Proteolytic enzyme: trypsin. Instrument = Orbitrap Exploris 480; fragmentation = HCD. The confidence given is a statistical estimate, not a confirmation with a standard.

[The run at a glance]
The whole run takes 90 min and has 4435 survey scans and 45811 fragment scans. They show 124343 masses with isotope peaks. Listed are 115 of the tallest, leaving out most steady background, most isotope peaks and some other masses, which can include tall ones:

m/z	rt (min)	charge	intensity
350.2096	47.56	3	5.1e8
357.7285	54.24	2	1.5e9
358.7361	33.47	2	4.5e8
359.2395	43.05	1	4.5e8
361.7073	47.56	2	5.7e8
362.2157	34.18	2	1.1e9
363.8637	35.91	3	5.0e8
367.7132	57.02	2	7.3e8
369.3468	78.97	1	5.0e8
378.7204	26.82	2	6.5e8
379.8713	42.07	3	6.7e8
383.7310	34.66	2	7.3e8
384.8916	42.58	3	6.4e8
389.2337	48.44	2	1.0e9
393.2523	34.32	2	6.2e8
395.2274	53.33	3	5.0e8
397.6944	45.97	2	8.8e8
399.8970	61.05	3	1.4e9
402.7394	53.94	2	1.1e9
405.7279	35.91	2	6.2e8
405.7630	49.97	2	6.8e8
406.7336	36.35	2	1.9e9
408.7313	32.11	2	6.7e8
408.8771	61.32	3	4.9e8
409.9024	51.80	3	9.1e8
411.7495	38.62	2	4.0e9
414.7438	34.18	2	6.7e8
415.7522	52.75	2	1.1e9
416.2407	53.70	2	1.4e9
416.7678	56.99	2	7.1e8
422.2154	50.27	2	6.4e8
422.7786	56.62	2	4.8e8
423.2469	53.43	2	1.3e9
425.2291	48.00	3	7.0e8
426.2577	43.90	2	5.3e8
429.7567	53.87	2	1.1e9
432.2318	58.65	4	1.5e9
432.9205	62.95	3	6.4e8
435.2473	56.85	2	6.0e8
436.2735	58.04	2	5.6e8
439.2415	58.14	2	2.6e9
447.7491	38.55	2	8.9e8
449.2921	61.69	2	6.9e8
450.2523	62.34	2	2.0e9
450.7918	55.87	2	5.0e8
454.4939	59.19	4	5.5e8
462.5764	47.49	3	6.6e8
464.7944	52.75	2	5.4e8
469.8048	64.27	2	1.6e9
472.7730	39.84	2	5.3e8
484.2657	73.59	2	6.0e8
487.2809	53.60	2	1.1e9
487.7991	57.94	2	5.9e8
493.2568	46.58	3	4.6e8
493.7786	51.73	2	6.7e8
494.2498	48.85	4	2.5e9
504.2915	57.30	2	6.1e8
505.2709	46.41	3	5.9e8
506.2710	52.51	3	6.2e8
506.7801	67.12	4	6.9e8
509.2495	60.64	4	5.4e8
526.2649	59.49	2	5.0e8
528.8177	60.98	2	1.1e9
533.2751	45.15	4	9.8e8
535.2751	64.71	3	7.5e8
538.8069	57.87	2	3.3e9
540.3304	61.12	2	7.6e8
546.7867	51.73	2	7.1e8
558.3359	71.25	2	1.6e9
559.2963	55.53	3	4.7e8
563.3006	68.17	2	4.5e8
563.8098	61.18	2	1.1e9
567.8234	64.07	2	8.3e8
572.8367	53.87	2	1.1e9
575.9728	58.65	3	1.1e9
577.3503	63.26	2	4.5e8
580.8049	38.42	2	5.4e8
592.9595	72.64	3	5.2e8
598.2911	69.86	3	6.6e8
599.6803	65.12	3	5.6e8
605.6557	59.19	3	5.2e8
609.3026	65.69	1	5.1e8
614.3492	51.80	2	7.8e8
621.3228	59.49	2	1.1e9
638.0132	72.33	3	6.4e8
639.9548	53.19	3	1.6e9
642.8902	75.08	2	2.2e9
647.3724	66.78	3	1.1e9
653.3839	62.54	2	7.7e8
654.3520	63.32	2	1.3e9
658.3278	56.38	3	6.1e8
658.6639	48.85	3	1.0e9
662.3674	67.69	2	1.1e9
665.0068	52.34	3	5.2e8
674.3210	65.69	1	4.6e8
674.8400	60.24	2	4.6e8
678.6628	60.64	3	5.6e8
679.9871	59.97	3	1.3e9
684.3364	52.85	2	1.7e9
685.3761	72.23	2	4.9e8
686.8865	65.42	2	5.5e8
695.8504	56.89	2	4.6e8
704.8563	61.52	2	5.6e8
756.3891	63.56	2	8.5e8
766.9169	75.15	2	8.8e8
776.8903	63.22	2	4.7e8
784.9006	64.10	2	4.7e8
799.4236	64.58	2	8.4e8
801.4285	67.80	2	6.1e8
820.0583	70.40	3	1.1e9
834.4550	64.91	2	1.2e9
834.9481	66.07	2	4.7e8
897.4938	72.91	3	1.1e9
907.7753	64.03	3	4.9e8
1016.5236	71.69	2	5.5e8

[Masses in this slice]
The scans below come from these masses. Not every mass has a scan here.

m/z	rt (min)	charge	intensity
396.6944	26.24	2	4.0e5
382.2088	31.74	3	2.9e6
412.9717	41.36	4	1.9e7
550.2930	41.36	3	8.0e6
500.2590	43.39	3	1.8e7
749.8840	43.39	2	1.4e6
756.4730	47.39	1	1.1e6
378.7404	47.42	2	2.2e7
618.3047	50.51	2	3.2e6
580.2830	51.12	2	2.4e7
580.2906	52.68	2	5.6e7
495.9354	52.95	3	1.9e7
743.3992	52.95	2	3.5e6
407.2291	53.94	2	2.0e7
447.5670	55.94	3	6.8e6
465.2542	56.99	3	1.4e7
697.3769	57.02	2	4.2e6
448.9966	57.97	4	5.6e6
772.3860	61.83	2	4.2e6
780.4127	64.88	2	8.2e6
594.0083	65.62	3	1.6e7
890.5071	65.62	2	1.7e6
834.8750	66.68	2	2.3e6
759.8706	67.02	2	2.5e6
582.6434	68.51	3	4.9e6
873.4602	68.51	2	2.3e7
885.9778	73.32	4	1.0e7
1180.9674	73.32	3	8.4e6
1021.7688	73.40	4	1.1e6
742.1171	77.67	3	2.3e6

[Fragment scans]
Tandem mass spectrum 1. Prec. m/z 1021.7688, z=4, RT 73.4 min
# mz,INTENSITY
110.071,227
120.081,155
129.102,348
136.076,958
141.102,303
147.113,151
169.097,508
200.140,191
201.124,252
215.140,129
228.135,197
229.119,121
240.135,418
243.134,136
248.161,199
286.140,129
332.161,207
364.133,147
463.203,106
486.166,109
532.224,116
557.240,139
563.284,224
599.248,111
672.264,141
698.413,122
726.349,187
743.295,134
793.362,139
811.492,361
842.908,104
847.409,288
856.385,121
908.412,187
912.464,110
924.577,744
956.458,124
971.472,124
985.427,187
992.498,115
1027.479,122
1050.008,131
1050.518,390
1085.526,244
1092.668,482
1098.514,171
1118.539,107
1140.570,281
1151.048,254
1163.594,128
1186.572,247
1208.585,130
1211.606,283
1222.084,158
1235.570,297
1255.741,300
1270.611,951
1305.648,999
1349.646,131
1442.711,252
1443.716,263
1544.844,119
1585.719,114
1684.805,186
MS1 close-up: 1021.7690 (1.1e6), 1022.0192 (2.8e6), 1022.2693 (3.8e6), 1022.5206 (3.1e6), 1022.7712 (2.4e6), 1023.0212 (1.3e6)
Likeliest peptide: VKVELEILPAYMSAPAAMADDAIEIHPGTPNIYWETK
Conf.: firm
What each peak is:
* 110.071 = immonium H
* 129.102 = y1-H2O+
* 136.076 = immonium Y
* 141.102 = internal PA-CO
* 147.113 = y1+
* 169.097 = internal PA
* 200.140 = internal NI-CO
* 201.124 = internal VE-CO
* 215.140 = internal EL-CO
* 228.135 = internal NI
* 229.119 = internal VE
* 240.135 = internal APA
* 243.134 = internal EL
* 248.161 = y2+
* 332.161 = internal PAY
* 463.203 = internal PAYM
* 557.240 = internal PAAMAD
* 563.284 = y4+
* 698.413 = b6+
* 726.349 = y5+
* 811.492 = b7+
* 847.409 = y23+++
* 924.577 = b8+
* 992.498 = y17++
* 1050.008 = y18++
* 1050.518 = y8+
* 1085.526 = y19++
* 1092.668 = b10+
* 1151.048 = y20++
* 1186.572 = y21++
* 1208.585 = y10+
* 1222.084 = y22++
* 1255.741 = b11+
* 1270.611 = y23++
* 1305.648 = y11+
* 1349.646 = y25++
* 1442.711 = y12+
* 1443.716 = y12+ iso1
* 1544.844 = b14+

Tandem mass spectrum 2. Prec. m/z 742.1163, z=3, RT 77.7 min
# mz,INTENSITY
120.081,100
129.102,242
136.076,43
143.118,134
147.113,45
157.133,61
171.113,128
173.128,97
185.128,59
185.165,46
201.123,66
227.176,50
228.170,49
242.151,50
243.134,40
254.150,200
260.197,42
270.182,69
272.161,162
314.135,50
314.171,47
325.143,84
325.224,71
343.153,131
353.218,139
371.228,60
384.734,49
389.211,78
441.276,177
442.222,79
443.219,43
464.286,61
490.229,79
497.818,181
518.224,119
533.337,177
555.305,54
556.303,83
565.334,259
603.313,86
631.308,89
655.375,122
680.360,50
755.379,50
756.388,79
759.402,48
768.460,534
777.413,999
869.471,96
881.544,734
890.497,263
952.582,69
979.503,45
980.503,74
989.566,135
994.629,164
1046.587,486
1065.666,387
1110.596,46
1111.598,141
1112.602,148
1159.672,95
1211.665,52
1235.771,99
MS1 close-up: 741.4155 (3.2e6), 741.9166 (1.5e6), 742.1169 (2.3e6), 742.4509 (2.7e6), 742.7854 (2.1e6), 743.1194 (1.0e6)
Likeliest peptide: KLQGDLIILAIGVIPDTGFLK
Conf.: firm
What each peak is:
* 120.081 = immonium F
* 129.102 = y1-H2O+
* 143.118 = internal IG-CO
* 147.113 = y1+
* 157.133 = internal LA-CO
* 171.113 = internal IG
* 185.128 = internal LA
* 227.176 = internal LI
* 242.151 = internal LQ
* 260.197 = y2+
* 270.182 = internal IGV
* 314.135 = internal PDT
* 353.218 = b3-NH3+
* 384.734 = b7++
* 389.211 = y7++
* 441.276 = b8++
* 464.286 = y4+
* 497.818 = b9++
* 518.224 = internal PDTGF
* 533.337 = b10++
* 565.334 = y5+
* 631.308 = internal PDTGFL
* 655.375 = b6+
* 680.360 = y6+
* 759.402 = y7-H2O+
* 768.460 = b7+
* 777.413 = y7+
* 881.544 = b8+
* 890.497 = y8+
* 989.566 = y9+
* 994.629 = b9+
* 1046.587 = y10+
* 1065.666 = b10+
* 1159.672 = y11+
* 1235.771 = b12+

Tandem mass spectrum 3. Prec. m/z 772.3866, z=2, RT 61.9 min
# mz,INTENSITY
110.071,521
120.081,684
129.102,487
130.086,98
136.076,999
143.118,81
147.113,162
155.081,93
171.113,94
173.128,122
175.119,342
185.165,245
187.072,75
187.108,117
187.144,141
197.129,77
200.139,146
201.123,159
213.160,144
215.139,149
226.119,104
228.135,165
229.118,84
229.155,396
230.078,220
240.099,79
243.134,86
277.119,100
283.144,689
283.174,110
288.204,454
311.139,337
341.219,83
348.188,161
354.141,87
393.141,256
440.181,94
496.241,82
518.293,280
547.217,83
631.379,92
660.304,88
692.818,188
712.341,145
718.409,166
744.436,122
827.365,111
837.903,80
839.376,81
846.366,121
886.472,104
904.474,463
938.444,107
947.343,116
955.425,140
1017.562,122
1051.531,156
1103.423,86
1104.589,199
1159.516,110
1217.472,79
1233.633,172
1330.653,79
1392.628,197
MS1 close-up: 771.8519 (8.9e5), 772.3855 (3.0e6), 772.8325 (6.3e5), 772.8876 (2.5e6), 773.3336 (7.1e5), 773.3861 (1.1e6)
Likeliest peptide: YFESLGESIGLNSK
Conf.: firm
What each peak is:
* 120.081 = immonium F
* 129.102 = y1-H2O+
* 130.086 = y1-NH3+
* 136.076 = immonium Y
* 147.113 = y1+
* 283.144 = a2+
* 311.139 = b2+
* 348.188 = y3+
* 440.181 = b3+
* 518.293 = y5+
* 631.379 = y6+
* 718.409 = y7+
* 904.474 = y9+
* 1017.562 = y10+
* 1104.589 = y11+
* 1233.633 = y12+

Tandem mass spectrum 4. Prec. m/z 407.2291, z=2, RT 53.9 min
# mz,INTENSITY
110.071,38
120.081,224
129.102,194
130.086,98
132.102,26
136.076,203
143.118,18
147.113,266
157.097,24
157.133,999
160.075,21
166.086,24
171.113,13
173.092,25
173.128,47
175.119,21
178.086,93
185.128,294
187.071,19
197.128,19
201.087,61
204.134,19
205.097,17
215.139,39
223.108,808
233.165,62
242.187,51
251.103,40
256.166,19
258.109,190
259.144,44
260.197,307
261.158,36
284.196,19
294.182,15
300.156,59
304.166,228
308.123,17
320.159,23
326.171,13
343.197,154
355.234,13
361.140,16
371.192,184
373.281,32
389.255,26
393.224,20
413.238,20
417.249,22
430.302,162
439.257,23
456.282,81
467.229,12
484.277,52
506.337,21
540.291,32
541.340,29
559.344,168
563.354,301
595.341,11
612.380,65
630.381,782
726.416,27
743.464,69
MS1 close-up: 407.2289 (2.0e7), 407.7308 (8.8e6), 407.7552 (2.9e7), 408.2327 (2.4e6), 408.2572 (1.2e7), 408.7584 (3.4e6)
Likeliest peptide: SYGVFIK
Conf.: good
What each peak is:
* 120.081 = immonium F
* 129.102 = y1-H2O+
* 130.086 = y1-NH3+
* 136.076 = immonium Y
* 147.113 = y1+
* 223.108 = a2+
* 242.187 = y2-H2O+
* 251.103 = b2+
* 260.197 = y2+
* 304.166 = internal GVF
* 308.123 = b3+
* 320.159 = internal YGV
* 389.255 = y3-H2O+
* 417.249 = internal GVFI
* 467.229 = internal YGVF
* 506.337 = y4+
* 563.354 = y5+
* 726.416 = y6+

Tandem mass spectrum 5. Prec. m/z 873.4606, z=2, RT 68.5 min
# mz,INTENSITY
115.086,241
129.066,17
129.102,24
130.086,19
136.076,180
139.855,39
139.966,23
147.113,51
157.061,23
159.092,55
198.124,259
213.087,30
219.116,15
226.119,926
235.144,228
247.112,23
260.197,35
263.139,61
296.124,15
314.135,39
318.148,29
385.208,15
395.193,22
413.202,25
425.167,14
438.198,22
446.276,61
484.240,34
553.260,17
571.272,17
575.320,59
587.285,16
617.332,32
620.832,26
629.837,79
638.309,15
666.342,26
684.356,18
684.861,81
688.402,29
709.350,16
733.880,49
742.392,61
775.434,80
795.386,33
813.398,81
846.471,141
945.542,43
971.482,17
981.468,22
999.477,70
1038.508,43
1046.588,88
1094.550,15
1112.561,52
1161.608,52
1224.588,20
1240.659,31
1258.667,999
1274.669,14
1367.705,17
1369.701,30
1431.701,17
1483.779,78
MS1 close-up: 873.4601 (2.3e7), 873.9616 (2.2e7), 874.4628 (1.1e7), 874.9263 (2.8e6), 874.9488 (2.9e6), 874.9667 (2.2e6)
Likeliest peptide: YVPQPDTVASLEWIK
Conf.: firm
What each peak is:
* 129.102 = y1-H2O+
* 130.086 = y1-NH3+
* 136.076 = immonium Y
* 147.113 = y1+
* 159.092 = immonium W
* 198.124 = internal PQ-CO
* 213.087 = internal PD
* 226.119 = internal PQ
* 235.144 = a2+
* 260.197 = y2+
* 263.139 = b2+
* 296.124 = internal PDT-H2O
* 314.135 = internal PDT
* 413.202 = internal PDTV
* 438.198 = internal PQPD
* 446.276 = y3+
* 484.240 = internal PDTVA
* 571.272 = internal PDTVAS
* 575.320 = y4+
* 620.832 = y11-H2O++
* 629.837 = y11++
* 638.309 = internal PQPDTV
* 684.861 = y12-H2O++
* 688.402 = y5+
* 733.880 = y13-NH3++
* 742.392 = y13++
* 775.434 = y6+
* 846.471 = y7+
* 945.542 = y8+
* 971.482 = b9+
* 1046.588 = y9+
* 1161.608 = y10+
* 1240.659 = y11-H2O+
* 1258.667 = y11+
* 1369.701 = y12-NH3+
* 1483.779 = y13+

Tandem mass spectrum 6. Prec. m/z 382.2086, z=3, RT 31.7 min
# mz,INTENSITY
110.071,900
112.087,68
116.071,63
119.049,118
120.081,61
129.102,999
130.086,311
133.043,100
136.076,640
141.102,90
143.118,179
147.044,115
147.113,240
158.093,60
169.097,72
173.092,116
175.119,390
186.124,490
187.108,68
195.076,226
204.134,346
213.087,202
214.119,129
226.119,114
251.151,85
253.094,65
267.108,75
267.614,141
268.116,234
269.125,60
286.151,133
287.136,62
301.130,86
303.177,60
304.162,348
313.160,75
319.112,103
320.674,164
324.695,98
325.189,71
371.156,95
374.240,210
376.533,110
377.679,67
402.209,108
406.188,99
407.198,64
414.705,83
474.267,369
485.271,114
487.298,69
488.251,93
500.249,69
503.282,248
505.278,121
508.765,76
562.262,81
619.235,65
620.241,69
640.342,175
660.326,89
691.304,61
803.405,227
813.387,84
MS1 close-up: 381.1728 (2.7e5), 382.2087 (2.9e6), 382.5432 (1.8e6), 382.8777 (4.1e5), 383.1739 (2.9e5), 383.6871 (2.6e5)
Likeliest peptide: KNVYHEGLGK
Conf.: firm
What each peak is:
* 110.071 = immonium H
* 129.102 = y1-H2O+
* 130.086 = y1-NH3+
* 136.076 = immonium Y
* 147.113 = y1+
* 186.124 = y2-H2O+
* 187.108 = y2-NH3+
* 204.134 = y2+
* 214.119 = internal NV
* 226.119 = b2-NH3+
* 267.108 = internal HE
* 301.130 = internal YH
* 313.160 = b5-NH3++
* 320.674 = y6++
* 325.189 = b3-NH3+
* 374.240 = y4+
* 376.533 = parent-NH3+++
* 377.679 = b6-NH3++
* 402.209 = y7++
* 406.188 = b7-NH3++
* 414.705 = b7++
* 485.271 = y5-H2O+
* 488.251 = b4-NH3+
* 500.249 = y9-NH3++
* 503.282 = y5+
* 505.278 = b4+
* 508.765 = y9++
* 640.342 = y6+
* 803.405 = y7+

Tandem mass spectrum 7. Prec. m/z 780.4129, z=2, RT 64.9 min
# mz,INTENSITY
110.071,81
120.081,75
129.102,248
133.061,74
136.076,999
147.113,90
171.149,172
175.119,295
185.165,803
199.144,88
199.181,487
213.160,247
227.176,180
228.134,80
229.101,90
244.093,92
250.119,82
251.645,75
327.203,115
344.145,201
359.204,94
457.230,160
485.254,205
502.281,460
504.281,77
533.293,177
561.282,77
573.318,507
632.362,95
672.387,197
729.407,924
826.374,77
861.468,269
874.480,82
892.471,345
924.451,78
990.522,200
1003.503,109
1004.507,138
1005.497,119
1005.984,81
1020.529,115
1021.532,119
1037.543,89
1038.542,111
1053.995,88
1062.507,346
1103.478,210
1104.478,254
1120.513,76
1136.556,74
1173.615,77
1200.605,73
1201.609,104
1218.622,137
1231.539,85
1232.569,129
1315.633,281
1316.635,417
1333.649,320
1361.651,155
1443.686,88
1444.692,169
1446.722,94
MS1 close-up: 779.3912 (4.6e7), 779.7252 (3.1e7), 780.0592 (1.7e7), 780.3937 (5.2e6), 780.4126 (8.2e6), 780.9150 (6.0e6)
Likeliest peptide: ILDDLETQVSDLAK
Conf.: firm
What each peak is:
* 129.102 = y1-H2O+
* 147.113 = y1+
* 199.181 = a2+
* 227.176 = b2+
* 344.145 = internal LDD
* 457.230 = b4+
* 533.293 = y5+
* 632.362 = y6+
* 861.468 = y8+
* 1200.605 = y11-H2O+
* 1201.609 = y11-H2O+ iso1
* 1218.622 = y11+
* 1315.633 = y12-H2O+
* 1316.635 = y12-NH3+
* 1333.649 = y12+
* 1446.722 = y13+
Probably co-isolated: VINYLRDYYDQYGVAPMVR (3+), giving y1+ 175.119, b2+ 213.160, b3+ 327.203, y4+ 502.281, y5+ 573.318, y6+ 672.387, y7+ 729.407, b7+ 874.480, y8+ 892.471, y9+ 1020.529, b8+ 1037.543, b11+ 1443.686

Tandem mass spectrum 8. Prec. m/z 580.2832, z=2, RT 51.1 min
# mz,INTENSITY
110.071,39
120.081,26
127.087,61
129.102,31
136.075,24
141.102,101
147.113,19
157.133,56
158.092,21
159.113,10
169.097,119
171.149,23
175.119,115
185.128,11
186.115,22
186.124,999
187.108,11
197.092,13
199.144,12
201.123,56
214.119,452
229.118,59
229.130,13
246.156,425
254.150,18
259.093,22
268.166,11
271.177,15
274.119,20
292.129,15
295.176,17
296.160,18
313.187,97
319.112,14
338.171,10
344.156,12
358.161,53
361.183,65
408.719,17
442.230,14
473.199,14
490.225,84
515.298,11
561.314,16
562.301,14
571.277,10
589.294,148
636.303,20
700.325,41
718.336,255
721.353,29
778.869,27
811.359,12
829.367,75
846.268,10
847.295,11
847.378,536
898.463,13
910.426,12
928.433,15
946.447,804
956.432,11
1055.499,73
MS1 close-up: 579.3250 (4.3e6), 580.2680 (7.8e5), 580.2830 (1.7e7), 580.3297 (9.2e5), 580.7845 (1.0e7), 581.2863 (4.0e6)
Likeliest peptide: NVVEEVEDAR
Conf.: firm
What each peak is:
* 158.092 = y1-NH3+
* 171.149 = internal VV-CO
* 175.119 = y1+
* 186.124 = a2+
* 197.092 = b2-NH3+
* 199.144 = internal VV
* 201.123 = internal VE-CO
* 214.119 = b2+
* 229.118 = internal VE
* 229.130 = y2-NH3+
* 246.156 = y2+
* 259.093 = internal EE
* 295.176 = b3-H2O+
* 296.160 = b3-NH3+
* 313.187 = b3+
* 344.156 = y3-NH3+
* 358.161 = internal VEE
* 361.183 = y3+
* 442.230 = b4+
* 473.199 = y4-NH3+
* 490.225 = y4+
* 571.277 = b5+
* 589.294 = y5+
* 700.325 = y6-H2O+
* 718.336 = y6+
* 829.367 = y7-H2O+
* 847.378 = y7+
* 928.433 = y8-H2O+
* 946.447 = y8+

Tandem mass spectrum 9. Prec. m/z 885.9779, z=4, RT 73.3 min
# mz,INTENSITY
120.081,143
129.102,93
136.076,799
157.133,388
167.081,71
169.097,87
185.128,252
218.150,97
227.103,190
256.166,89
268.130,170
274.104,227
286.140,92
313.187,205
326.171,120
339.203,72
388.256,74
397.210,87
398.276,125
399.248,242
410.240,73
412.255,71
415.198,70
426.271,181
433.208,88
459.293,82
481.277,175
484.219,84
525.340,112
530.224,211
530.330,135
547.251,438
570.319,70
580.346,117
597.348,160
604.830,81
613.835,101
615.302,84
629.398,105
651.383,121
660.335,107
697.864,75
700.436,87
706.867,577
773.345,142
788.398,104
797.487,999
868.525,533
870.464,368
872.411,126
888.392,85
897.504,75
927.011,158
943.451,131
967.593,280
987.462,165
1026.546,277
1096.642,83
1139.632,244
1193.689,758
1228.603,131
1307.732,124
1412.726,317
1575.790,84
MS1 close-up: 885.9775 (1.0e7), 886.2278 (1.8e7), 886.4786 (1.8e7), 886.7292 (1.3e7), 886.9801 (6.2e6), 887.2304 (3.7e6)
Likeliest peptide: AIAGIVKDEELSADYIIPSTFNPEVAPAVAAAVAK
Conf.: firm
What each peak is:
* 120.081 = immonium F
* 129.102 = y1-H2O+
* 136.076 = immonium Y
* 157.133 = a2+
* 169.097 = internal AP
* 185.128 = b2+
* 218.150 = y2+
* 227.103 = internal PE
* 256.166 = b3+
* 268.130 = internal PST-H2O
* 274.104 = internal SAD
* 286.140 = internal PST
* 313.187 = b4+
* 326.171 = internal PEV
* 339.203 = internal VAPA
* 388.256 = y4+
* 397.210 = internal PEVA
* 398.276 = a5+
* 399.248 = y9++
* 410.240 = internal PAVAA
* 426.271 = b5+
* 433.208 = internal PSTF
* 459.293 = y5+
* 481.277 = internal PAVAAA
* 525.340 = b6+
* 530.330 = y6+
* 547.251 = internal PSTFN
* 570.319 = b11++
* 597.348 = y13++
* 604.830 = b12-H2O++
* 613.835 = b12++
* 629.398 = y7+
* 697.864 = b14-H2O++
* 700.436 = y8+
* 706.867 = b14++
* 788.398 = b15++
* 797.487 = y9+
* 868.525 = y10+
* 870.464 = y18++
* 897.504 = b9+
* 927.011 = y19++
* 967.593 = y11+
* 1026.546 = b10+
* 1096.642 = y12+
* 1139.632 = b11+
* 1193.689 = y13+
* 1307.732 = y14+
* 1412.726 = b14+
* 1575.790 = b15+

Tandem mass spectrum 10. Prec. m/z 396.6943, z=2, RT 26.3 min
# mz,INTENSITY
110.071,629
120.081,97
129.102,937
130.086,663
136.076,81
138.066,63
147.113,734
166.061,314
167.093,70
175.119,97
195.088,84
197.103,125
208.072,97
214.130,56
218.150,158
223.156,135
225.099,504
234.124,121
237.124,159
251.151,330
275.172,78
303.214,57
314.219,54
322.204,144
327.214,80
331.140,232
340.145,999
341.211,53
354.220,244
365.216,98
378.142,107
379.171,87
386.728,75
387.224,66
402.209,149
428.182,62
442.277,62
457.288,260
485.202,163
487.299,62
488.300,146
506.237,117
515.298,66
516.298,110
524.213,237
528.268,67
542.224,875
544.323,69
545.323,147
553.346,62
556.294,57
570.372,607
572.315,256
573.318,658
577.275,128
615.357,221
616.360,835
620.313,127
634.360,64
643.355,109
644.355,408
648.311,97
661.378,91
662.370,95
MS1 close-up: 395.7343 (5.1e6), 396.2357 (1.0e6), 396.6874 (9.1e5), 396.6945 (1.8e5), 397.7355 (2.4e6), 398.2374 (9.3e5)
Likeliest peptide: no peptide assigned

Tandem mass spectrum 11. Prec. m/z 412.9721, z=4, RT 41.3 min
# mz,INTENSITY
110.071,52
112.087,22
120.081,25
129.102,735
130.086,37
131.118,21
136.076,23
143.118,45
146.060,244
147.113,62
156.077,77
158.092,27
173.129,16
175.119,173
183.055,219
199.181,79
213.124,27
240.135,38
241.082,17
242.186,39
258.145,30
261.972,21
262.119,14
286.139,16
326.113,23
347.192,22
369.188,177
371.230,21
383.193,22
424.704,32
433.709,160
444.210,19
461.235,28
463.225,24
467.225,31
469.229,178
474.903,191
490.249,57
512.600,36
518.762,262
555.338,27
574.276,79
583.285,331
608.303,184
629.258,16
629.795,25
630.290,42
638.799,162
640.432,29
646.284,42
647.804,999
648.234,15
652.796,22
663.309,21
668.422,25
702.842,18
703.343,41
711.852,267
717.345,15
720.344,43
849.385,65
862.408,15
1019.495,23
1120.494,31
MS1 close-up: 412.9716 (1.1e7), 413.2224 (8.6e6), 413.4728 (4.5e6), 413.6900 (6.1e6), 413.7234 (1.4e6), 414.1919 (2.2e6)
Likeliest peptide: IIKEEGIENRYER
Conf.: firm
What each peak is:
* 112.087 = immonium R-NH3
* 136.076 = immonium Y
* 158.092 = y1-NH3+
* 175.119 = y1+
* 199.181 = a2+
* 240.135 = internal KE-H2O
* 242.186 = internal IK
* 258.145 = internal KE
* 369.188 = y5++
* 371.230 = internal IKE
* 424.704 = y6-H2O++
* 433.709 = y6++
* 444.210 = internal KEEG
* 467.225 = y3+
* 474.903 = y11+++
* 490.249 = y7++
* 512.600 = y12+++
* 518.762 = y8++
* 574.276 = y9-H2O++
* 583.285 = y9++
* 638.799 = y10-H2O++
* 647.804 = y10++
* 702.842 = y11-H2O++
* 703.343 = y11-NH3++
* 711.852 = y11++
* 720.344 = y5-NH3+
* 849.385 = y6-NH3+
* 1019.495 = y8-NH3+

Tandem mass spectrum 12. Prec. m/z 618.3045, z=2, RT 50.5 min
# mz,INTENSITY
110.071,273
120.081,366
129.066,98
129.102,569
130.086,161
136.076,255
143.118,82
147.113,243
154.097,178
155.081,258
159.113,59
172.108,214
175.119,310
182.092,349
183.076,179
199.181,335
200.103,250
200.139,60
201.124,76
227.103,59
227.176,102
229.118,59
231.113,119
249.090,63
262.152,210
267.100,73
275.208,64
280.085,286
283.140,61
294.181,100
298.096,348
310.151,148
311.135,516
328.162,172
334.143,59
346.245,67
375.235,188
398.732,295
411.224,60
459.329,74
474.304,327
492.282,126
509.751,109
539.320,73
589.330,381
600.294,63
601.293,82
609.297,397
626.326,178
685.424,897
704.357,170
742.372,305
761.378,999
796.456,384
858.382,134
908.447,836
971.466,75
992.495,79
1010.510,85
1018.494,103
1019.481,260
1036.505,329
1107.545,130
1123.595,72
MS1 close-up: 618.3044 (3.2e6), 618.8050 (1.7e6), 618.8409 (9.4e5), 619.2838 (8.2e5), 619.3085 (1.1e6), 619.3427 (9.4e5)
Likeliest peptide: QAQFGDDVISR
Conf.: firm
What each peak is:
* 120.081 = immonium F
* 172.108 = a2+
* 175.119 = y1+
* 182.092 = b2-H2O+
* 183.076 = b2-NH3+
* 200.103 = b2+
* 201.124 = internal IS
* 262.152 = y2+
* 310.151 = b3-H2O+
* 311.135 = b3-NH3+
* 328.162 = b3+
* 375.235 = y3+
* 474.304 = y4+
* 509.751 = y9-H2O++
* 589.330 = y5+
* 609.297 = parent-H2O++
* 704.357 = y6+
* 761.378 = y7+
* 908.447 = y8+
* 1018.494 = y9-H2O+
* 1019.481 = y9-NH3+
* 1036.505 = y9+
* 1107.545 = y10+

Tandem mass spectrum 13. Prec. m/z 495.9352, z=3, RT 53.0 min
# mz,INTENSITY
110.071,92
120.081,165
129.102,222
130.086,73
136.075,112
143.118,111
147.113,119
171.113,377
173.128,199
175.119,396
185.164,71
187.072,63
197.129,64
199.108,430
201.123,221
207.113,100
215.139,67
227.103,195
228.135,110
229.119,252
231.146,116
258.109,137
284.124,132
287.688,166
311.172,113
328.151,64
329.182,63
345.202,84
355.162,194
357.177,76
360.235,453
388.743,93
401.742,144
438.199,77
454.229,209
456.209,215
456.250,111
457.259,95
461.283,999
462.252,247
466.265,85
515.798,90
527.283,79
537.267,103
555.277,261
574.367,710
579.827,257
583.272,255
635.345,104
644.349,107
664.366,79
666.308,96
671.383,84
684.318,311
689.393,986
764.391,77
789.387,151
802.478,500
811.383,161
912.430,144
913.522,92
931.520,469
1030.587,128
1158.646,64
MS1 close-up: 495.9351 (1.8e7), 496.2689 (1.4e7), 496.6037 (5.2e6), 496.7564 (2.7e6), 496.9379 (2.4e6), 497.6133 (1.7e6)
Likeliest peptide: TPEGAVELDLTGKR
Conf.: firm
What each peak is:
* 171.113 = a2+
* 175.119 = y1+
* 187.072 = internal EG
* 197.129 = internal LT-H2O
* 199.108 = b2+
* 201.123 = internal VE-CO
* 215.139 = internal LT
* 227.103 = internal PE
* 228.135 = internal GAV
* 229.119 = internal VE
* 231.146 = y4++
* 258.109 = internal EGA
* 284.124 = internal PEG
* 287.688 = y5++
* 328.151 = b3+
* 345.202 = y6++
* 355.162 = internal PEGA
* 357.177 = internal EGAV
* 360.235 = y3+
* 401.742 = y7++
* 438.199 = b5-H2O+
* 454.229 = internal PEGAV
* 456.209 = b5+
* 457.259 = y8-H2O++
* 461.283 = y4+
* 462.252 = y13+++
* 466.265 = y8++
* 515.798 = y9++
* 527.283 = a6+
* 537.267 = b6-H2O+
* 555.277 = b6+
* 574.367 = y5+
* 579.827 = y11++
* 583.272 = internal PEGAVE
* 635.345 = y12-H2O++
* 644.349 = y12++
* 666.308 = b7-H2O+
* 671.383 = y6-H2O+
* 684.318 = b7+
* 689.393 = y6+
* 802.478 = y7+
* 912.430 = b9+
* 931.520 = y8+
* 1030.587 = y9+
* 1158.646 = y11+

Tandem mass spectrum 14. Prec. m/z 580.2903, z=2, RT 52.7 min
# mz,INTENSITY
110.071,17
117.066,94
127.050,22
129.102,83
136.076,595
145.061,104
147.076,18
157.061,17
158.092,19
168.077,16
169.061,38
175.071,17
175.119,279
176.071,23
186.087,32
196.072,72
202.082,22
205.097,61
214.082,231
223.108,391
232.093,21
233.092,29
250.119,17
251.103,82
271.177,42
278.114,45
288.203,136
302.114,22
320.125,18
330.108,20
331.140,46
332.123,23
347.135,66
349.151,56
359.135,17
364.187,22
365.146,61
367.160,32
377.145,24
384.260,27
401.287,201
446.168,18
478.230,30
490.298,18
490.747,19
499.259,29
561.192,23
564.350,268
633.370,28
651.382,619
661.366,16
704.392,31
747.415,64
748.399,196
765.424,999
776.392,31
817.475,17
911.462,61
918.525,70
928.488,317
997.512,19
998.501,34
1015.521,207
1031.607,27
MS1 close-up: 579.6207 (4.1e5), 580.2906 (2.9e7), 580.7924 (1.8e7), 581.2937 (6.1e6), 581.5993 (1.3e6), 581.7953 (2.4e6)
Likeliest peptide: GSSYNSYLIR
Conf.: firm
What each peak is:
* 117.066 = a2+
* 127.050 = b2-H2O+
* 136.076 = immonium Y
* 145.061 = b2+
* 147.076 = internal SS-CO
* 157.061 = internal SS-H2O
* 158.092 = y1-NH3+
* 175.071 = internal SS
* 175.119 = y1+
* 202.082 = internal NS
* 214.082 = b3-H2O+
* 223.108 = internal SY-CO
* 232.093 = b3+
* 233.092 = internal SY-H2O
* 250.119 = internal YN-CO
* 251.103 = internal SY
* 271.177 = y2-NH3+
* 278.114 = internal YN
* 288.203 = y2+
* 347.135 = internal SYN-H2O
* 364.187 = internal SYL
* 365.146 = internal SYN
* 377.145 = b4-H2O+
* 384.260 = y3-NH3+
* 401.287 = y3+
* 478.230 = internal NSYL
* 499.259 = y8-H2O++
* 564.350 = y4+
* 633.370 = y5-H2O+
* 651.382 = y5+
* 747.415 = y6-H2O+
* 748.399 = y6-NH3+
* 765.424 = y6+
* 911.462 = y7-NH3+
* 928.488 = y7+
* 997.512 = y8-H2O+
* 998.501 = y8-NH3+
* 1015.521 = y8+
Probably co-isolated: KLTIVDTTLR (2+), giving y4+ 490.298, y6+ 704.392, y7+ 817.475, y8+ 918.525, y9+ 1031.607

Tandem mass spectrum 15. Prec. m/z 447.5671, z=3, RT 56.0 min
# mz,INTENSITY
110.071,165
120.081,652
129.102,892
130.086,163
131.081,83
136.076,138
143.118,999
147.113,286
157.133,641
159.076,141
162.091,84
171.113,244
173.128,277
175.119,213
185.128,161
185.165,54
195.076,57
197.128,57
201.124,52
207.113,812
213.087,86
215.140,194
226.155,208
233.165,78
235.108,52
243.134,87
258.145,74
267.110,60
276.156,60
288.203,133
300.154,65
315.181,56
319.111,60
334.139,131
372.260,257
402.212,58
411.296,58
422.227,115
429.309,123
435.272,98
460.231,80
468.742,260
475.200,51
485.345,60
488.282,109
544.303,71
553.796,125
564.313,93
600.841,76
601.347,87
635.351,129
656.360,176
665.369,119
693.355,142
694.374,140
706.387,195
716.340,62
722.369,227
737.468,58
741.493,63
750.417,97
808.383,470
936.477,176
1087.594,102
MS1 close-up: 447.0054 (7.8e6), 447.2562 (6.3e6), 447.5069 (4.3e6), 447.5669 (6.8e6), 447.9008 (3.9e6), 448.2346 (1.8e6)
Likeliest peptide: SFGIKDEEFIR
Conf.: firm
What each peak is:
* 120.081 = immonium F
* 175.119 = y1+
* 207.113 = a2+
* 235.108 = b2+
* 288.203 = y2+
* 435.272 = y3+
* 460.231 = y7-NH3++
* 468.742 = y7++
* 553.796 = y9++
* 564.313 = y4+
* 693.355 = y5+
* 808.383 = y6+
* 936.477 = y7+

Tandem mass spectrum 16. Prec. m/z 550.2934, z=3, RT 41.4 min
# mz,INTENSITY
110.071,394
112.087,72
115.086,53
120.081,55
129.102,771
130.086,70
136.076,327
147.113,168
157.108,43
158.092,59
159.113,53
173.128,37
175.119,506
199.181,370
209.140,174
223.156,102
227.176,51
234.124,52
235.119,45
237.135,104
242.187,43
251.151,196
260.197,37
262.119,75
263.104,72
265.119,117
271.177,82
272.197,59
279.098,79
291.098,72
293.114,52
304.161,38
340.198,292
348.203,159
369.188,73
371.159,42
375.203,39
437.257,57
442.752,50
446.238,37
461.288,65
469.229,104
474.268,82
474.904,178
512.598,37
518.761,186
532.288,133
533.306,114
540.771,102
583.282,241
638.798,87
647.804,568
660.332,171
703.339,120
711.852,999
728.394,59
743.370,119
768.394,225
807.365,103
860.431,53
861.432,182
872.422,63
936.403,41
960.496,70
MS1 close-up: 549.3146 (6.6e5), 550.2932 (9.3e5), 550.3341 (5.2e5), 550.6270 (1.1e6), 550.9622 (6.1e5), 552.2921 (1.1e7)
The same neutral mass as scan 11, in a different charge state and at about the same time. Shared peaks include scan 11's y1+, y5++, y8++, y9++, y10++, y11++, y11+++ and y12+++.
Likeliest peptide: IIKEEGIENRYER
Conf.: firm
What each peak is:
* 112.087 = immonium R-NH3
* 136.076 = immonium Y
* 157.108 = y1-H2O+
* 158.092 = y1-NH3+
* 175.119 = y1+
* 199.181 = a2+
* 227.176 = b2+
* 242.187 = internal IK
* 265.119 = internal YE-CO
* 293.114 = internal YE
* 304.161 = y2+
* 369.188 = y5++
* 474.904 = y11+++
* 512.598 = y12+++
* 518.761 = y8++
* 583.282 = y9++
* 638.798 = y10-H2O++
* 647.804 = y10++
* 703.339 = y11-NH3++
* 711.852 = y11++
* 768.394 = y12++

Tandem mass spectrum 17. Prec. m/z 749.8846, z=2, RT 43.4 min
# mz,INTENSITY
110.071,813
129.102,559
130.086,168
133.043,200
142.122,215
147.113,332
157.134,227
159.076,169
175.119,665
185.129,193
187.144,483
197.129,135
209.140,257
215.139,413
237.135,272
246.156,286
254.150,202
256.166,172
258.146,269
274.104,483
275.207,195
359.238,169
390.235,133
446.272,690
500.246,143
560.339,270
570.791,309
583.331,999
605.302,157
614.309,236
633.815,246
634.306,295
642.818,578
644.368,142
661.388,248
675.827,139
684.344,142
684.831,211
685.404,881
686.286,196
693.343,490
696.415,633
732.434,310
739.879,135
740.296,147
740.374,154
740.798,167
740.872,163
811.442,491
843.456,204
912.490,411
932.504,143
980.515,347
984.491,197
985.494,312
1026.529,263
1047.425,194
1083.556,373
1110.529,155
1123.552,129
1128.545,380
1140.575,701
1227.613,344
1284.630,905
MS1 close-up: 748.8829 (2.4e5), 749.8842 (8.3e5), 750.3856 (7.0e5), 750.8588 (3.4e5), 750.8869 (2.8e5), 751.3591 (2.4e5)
Likeliest peptide: LTGSGGNTDIHSLAR
Conf.: firm
What each peak is:
* 110.071 = immonium H
* 157.134 = internal LA-CO
* 159.076 = internal TG
* 175.119 = y1+
* 185.129 = internal LA
* 187.144 = a2+
* 197.129 = b2-H2O+
* 215.139 = b2+
* 246.156 = y2+
* 254.150 = b3-H2O+
* 359.238 = y3+
* 446.272 = y4+
* 570.791 = y11++
* 583.331 = y5+
* 605.302 = y12-H2O++
* 614.309 = y12++
* 633.815 = y13-H2O++
* 634.306 = y13-NH3++
* 642.818 = y13++
* 684.831 = y14-NH3++
* 693.343 = y14++
* 696.415 = y6+
* 740.872 = parent-H2O++
* 811.442 = y7+
* 912.490 = y8+
* 1026.529 = y9+
* 1083.556 = y10+
* 1123.552 = y11-NH3+
* 1140.575 = y11+
* 1227.613 = y12+
* 1284.630 = y13+

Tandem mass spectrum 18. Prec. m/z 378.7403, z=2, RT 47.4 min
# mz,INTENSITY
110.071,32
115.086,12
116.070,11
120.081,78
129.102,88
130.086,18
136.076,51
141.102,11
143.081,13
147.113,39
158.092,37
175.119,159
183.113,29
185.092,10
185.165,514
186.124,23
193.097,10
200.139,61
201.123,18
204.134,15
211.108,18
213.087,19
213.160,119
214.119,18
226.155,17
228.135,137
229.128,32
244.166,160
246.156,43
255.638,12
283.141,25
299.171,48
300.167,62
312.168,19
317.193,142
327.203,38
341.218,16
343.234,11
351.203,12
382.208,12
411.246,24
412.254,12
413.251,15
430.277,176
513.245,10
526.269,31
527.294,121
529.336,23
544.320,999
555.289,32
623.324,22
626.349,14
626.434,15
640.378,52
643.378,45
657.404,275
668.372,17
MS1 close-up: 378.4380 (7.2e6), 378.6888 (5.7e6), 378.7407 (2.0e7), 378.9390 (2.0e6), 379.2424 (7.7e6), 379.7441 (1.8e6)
Likeliest peptide: VLNLAAR
Conf.: good
What each peak is:
* 115.086 = internal AA-CO
* 143.081 = internal AA
* 158.092 = y1-NH3+
* 175.119 = y1+
* 185.165 = a2+
* 200.139 = internal LN-CO
* 213.160 = b2+
* 228.135 = internal LN
* 229.128 = y2-NH3+
* 246.156 = y2+
* 299.171 = internal NLA
* 300.167 = y3-NH3+
* 317.193 = y3+
* 327.203 = b3+
* 341.218 = internal LNL
* 412.254 = internal LNLA
* 413.251 = y4-NH3+
* 430.277 = y4+
* 527.294 = y5-NH3+
* 544.320 = y5+
* 640.378 = y6-NH3+
* 657.404 = y6+

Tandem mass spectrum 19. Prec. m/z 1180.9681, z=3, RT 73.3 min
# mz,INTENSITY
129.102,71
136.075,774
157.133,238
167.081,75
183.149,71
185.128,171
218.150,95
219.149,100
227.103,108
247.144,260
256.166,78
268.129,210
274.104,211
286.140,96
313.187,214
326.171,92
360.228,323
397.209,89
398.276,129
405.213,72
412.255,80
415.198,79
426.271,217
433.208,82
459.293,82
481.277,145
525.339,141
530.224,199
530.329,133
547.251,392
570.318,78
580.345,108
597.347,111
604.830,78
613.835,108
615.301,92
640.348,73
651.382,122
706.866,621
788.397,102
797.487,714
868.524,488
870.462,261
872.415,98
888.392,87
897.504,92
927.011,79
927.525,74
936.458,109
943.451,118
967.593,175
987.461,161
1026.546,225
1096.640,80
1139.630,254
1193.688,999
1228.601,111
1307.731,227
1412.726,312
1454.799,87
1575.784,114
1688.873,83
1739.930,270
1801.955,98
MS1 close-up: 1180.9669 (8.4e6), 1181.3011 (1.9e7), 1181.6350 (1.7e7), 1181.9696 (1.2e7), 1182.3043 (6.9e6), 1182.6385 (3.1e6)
The same neutral mass as scan 9, at another charge and at about the same time. Shared peaks include scan 9's y10+, y11+, y12+, y13+, y13++, y14+, y18++ and y19++.
Likeliest peptide: AIAGIVKDEELSADYIIPSTFNPEVAPAVAAAVAK
Conf.: firm
What each peak is:
* 129.102 = y1-H2O+
* 136.075 = immonium Y
* 157.133 = a2+
* 185.128 = b2+
* 218.150 = y2+
* 227.103 = internal PE
* 256.166 = b3+
* 268.129 = internal PST-H2O
* 274.104 = internal SAD
* 286.140 = internal PST
* 313.187 = b4+
* 326.171 = internal PEV
* 397.209 = internal PEVA
* 398.276 = a5+
* 426.271 = b5+
* 433.208 = internal PSTF
* 459.293 = y5+
* 481.277 = internal PAVAAA
* 525.339 = b6+
* 530.329 = y6+
* 547.251 = internal PSTFN
* 570.318 = b11++
* 597.347 = y13++
* 604.830 = b12-H2O++
* 613.835 = b12++
* 640.348 = b13-H2O++
* 706.866 = b14++
* 788.397 = b15++
* 797.487 = y9+
* 868.524 = y10+
* 870.462 = y18++
* 897.504 = b9+
* 927.011 = y19++
* 967.593 = y11+
* 1026.546 = b10+
* 1096.640 = y12+
* 1139.630 = b11+
* 1193.688 = y13+
* 1307.731 = y14+
* 1412.726 = b14+
* 1454.799 = y15+
* 1575.784 = b15+
* 1688.873 = b16+
* 1739.930 = y18+
* 1801.955 = b17+

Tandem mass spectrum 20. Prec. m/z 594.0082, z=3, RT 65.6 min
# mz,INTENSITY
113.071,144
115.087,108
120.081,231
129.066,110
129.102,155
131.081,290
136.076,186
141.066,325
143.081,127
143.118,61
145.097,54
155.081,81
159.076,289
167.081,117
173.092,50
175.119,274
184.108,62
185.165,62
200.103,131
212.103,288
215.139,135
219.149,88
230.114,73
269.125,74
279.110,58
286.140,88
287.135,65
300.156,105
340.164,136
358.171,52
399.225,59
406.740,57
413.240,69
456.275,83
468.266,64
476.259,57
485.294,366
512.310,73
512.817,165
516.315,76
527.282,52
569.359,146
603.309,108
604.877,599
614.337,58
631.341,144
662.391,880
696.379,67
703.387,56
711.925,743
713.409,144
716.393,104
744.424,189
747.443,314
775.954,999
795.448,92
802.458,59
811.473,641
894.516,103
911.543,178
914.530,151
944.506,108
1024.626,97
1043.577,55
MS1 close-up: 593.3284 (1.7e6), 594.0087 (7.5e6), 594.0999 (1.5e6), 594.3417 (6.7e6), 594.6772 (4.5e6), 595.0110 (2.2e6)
Likeliest peptide: GTAGAVDALIVVVEPGRR
Conf.: firm
What each peak is:
* 129.066 = internal AG
* 131.081 = a2+
* 141.066 = b2-H2O+
* 145.097 = internal TA-CO
* 155.081 = internal PG
* 159.076 = b2+
* 173.092 = internal TA
* 175.119 = y1+
* 200.103 = internal AGA
* 212.103 = b3-H2O+
* 230.114 = b3+
* 269.125 = b4-H2O+
* 286.140 = internal AVD
* 287.135 = b4+
* 300.156 = internal DAL
* 340.164 = b5-H2O+
* 358.171 = b5+
* 399.225 = internal VDAL
* 406.740 = y7++
* 413.240 = internal DALI
* 456.275 = y8++
* 468.266 = y4-NH3+
* 485.294 = y4+
* 512.817 = y9++
* 569.359 = y10++
* 604.877 = y11++
* 614.337 = y5+
* 662.391 = y12++
* 696.379 = y6-NH3+
* 711.925 = y13++
* 713.409 = y6+
* 747.443 = y14++
* 775.954 = y15++
* 795.448 = y7-NH3+
* 811.473 = y16++
* 894.516 = y8-NH3+
* 911.543 = y8+
* 1024.626 = y9+

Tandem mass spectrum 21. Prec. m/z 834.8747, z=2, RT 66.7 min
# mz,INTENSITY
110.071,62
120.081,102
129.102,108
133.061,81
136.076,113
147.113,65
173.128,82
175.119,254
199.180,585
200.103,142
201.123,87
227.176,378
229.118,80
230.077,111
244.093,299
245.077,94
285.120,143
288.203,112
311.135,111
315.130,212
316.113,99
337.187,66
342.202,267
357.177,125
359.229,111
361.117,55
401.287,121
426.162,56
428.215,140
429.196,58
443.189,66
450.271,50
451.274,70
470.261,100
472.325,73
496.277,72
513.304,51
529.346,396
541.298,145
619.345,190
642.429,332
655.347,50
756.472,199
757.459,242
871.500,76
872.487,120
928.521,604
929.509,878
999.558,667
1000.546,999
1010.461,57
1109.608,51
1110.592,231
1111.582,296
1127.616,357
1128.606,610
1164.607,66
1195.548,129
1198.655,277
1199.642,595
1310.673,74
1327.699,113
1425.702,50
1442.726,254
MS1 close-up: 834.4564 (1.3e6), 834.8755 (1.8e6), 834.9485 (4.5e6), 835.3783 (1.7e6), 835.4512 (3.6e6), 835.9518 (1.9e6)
Likeliest peptide: GDGMIGQMMEPVEFK
Conf.: fair
What each peak is:
* 120.081 = immonium F
* 129.102 = y1-H2O+
* 147.113 = y1+
* 230.077 = b3+
* 361.117 = b4+
* 619.345 = y5+
* 1010.461 = y8+
* 1195.548 = y10+

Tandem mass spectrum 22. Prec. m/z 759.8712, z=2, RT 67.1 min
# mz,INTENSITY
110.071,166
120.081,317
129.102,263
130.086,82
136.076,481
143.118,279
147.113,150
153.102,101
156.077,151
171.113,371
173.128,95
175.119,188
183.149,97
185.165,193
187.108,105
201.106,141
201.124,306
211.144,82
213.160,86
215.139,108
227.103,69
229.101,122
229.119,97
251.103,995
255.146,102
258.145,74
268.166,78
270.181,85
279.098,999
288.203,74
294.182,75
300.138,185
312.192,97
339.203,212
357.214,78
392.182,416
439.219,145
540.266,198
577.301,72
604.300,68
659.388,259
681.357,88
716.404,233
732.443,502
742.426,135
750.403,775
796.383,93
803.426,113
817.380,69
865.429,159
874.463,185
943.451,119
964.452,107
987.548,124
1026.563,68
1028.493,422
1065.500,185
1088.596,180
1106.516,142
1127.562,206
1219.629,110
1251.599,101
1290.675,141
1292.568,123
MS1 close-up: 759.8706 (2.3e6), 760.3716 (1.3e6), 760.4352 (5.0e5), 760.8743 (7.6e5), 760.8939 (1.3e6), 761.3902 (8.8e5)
Likeliest peptide: DYLVYDPLTYEK
Conf.: firm
What each peak is:
* 129.102 = y1-H2O+
* 130.086 = y1-NH3+
* 136.076 = immonium Y
* 147.113 = y1+
* 183.149 = internal PL-CO
* 185.165 = internal LV-CO
* 211.144 = internal PL
* 213.160 = internal LV
* 215.139 = internal LT
* 251.103 = a2+
* 258.145 = y2-H2O+
* 279.098 = b2+
* 294.182 = internal PLT-H2O
* 312.192 = internal PLT
* 392.182 = b3+
* 439.219 = y3+
* 540.266 = y4+
* 604.300 = internal PLTYE
* 750.403 = y6+
* 865.429 = y7+
* 1028.493 = y8+
* 1127.562 = y9+
Probably co-isolated: DIGEYFDYETLR (2+), giving y1+ 175.119, b2+ 229.119, y2+ 288.203, y5+ 681.357, y6+ 796.383, y7+ 943.451, y8+ 1106.516

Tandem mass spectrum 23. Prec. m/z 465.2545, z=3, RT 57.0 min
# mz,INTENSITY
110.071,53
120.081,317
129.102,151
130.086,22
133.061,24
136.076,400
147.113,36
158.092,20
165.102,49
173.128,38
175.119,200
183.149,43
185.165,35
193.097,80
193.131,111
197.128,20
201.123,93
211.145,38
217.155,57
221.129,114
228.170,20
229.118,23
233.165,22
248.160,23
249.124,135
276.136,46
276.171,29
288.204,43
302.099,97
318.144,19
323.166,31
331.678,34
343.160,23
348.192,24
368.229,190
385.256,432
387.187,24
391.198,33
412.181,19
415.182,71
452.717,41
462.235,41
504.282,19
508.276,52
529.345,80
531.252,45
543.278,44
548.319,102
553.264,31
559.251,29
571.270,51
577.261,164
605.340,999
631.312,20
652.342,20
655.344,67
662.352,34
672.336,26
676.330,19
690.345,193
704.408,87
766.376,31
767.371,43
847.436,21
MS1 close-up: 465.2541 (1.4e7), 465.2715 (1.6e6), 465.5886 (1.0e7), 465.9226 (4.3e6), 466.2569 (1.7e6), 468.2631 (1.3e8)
Likeliest peptide: FKDADLVGYPLR
Conf.: firm
What each peak is:
* 120.081 = immonium F
* 136.076 = immonium Y
* 158.092 = y1-NH3+
* 175.119 = y1+
* 183.149 = internal PL-CO
* 193.131 = y3++
* 201.123 = internal DL-CO
* 211.145 = internal PL
* 229.118 = internal DL
* 276.171 = b2+
* 288.204 = y2+
* 302.099 = internal DAD
* 318.144 = internal GYP
* 368.229 = y3-NH3+
* 385.256 = y3+
* 391.198 = b3+
* 415.182 = internal DADL
* 462.235 = b4+
* 548.319 = y4+
* 559.251 = b5-H2O+
* 577.261 = b5+
* 605.340 = y5+
* 662.352 = a6+
* 672.336 = b6-H2O+
* 690.345 = b6+
* 704.408 = y6+

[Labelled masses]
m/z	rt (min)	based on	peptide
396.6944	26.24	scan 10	unknown
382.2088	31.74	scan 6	KNVYHEGLGK
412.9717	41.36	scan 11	IIKEEGIENRYER
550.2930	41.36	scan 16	IIKEEGIENRYER
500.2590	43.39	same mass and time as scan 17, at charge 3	LTGSGGNTDIHSLAR
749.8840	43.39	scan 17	LTGSGGNTDIHSLAR
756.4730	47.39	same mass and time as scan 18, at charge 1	VLNLAAR
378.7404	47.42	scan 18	VLNLAAR
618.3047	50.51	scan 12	QAQFGDDVISR
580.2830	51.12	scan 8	NVVEEVEDAR
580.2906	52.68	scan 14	GSSYNSYLIR
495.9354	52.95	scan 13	TPEGAVELDLTGKR
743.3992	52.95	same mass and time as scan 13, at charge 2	TPEGAVELDLTGKR
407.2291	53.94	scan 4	SYGVFIK
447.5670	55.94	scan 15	SFGIKDEEFIR
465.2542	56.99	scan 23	FKDADLVGYPLR
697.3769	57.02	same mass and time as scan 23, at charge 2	FKDADLVGYPLR
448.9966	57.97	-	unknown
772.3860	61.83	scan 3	YFESLGESIGLNSK
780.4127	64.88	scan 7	ILDDLETQVSDLAK
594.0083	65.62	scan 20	GTAGAVDALIVVVEPGRR
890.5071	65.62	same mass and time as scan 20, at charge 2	GTAGAVDALIVVVEPGRR
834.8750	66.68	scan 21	GDGMIGQMMEPVEFK (uncertain)
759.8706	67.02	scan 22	DYLVYDPLTYEK
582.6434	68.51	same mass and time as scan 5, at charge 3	YVPQPDTVASLEWIK
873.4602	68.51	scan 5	YVPQPDTVASLEWIK
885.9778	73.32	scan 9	AIAGIVKDEELSADYIIPSTFNPEVAPAVAAAVAK
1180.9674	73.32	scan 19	AIAGIVKDEELSADYIIPSTFNPEVAPAVAAAVAK
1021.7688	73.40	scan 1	VKVELEILPAYMSAPAAMADDAIEIHPGTPNIYWETK
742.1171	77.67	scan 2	KLQGDLIILAIGVIPDTGFLK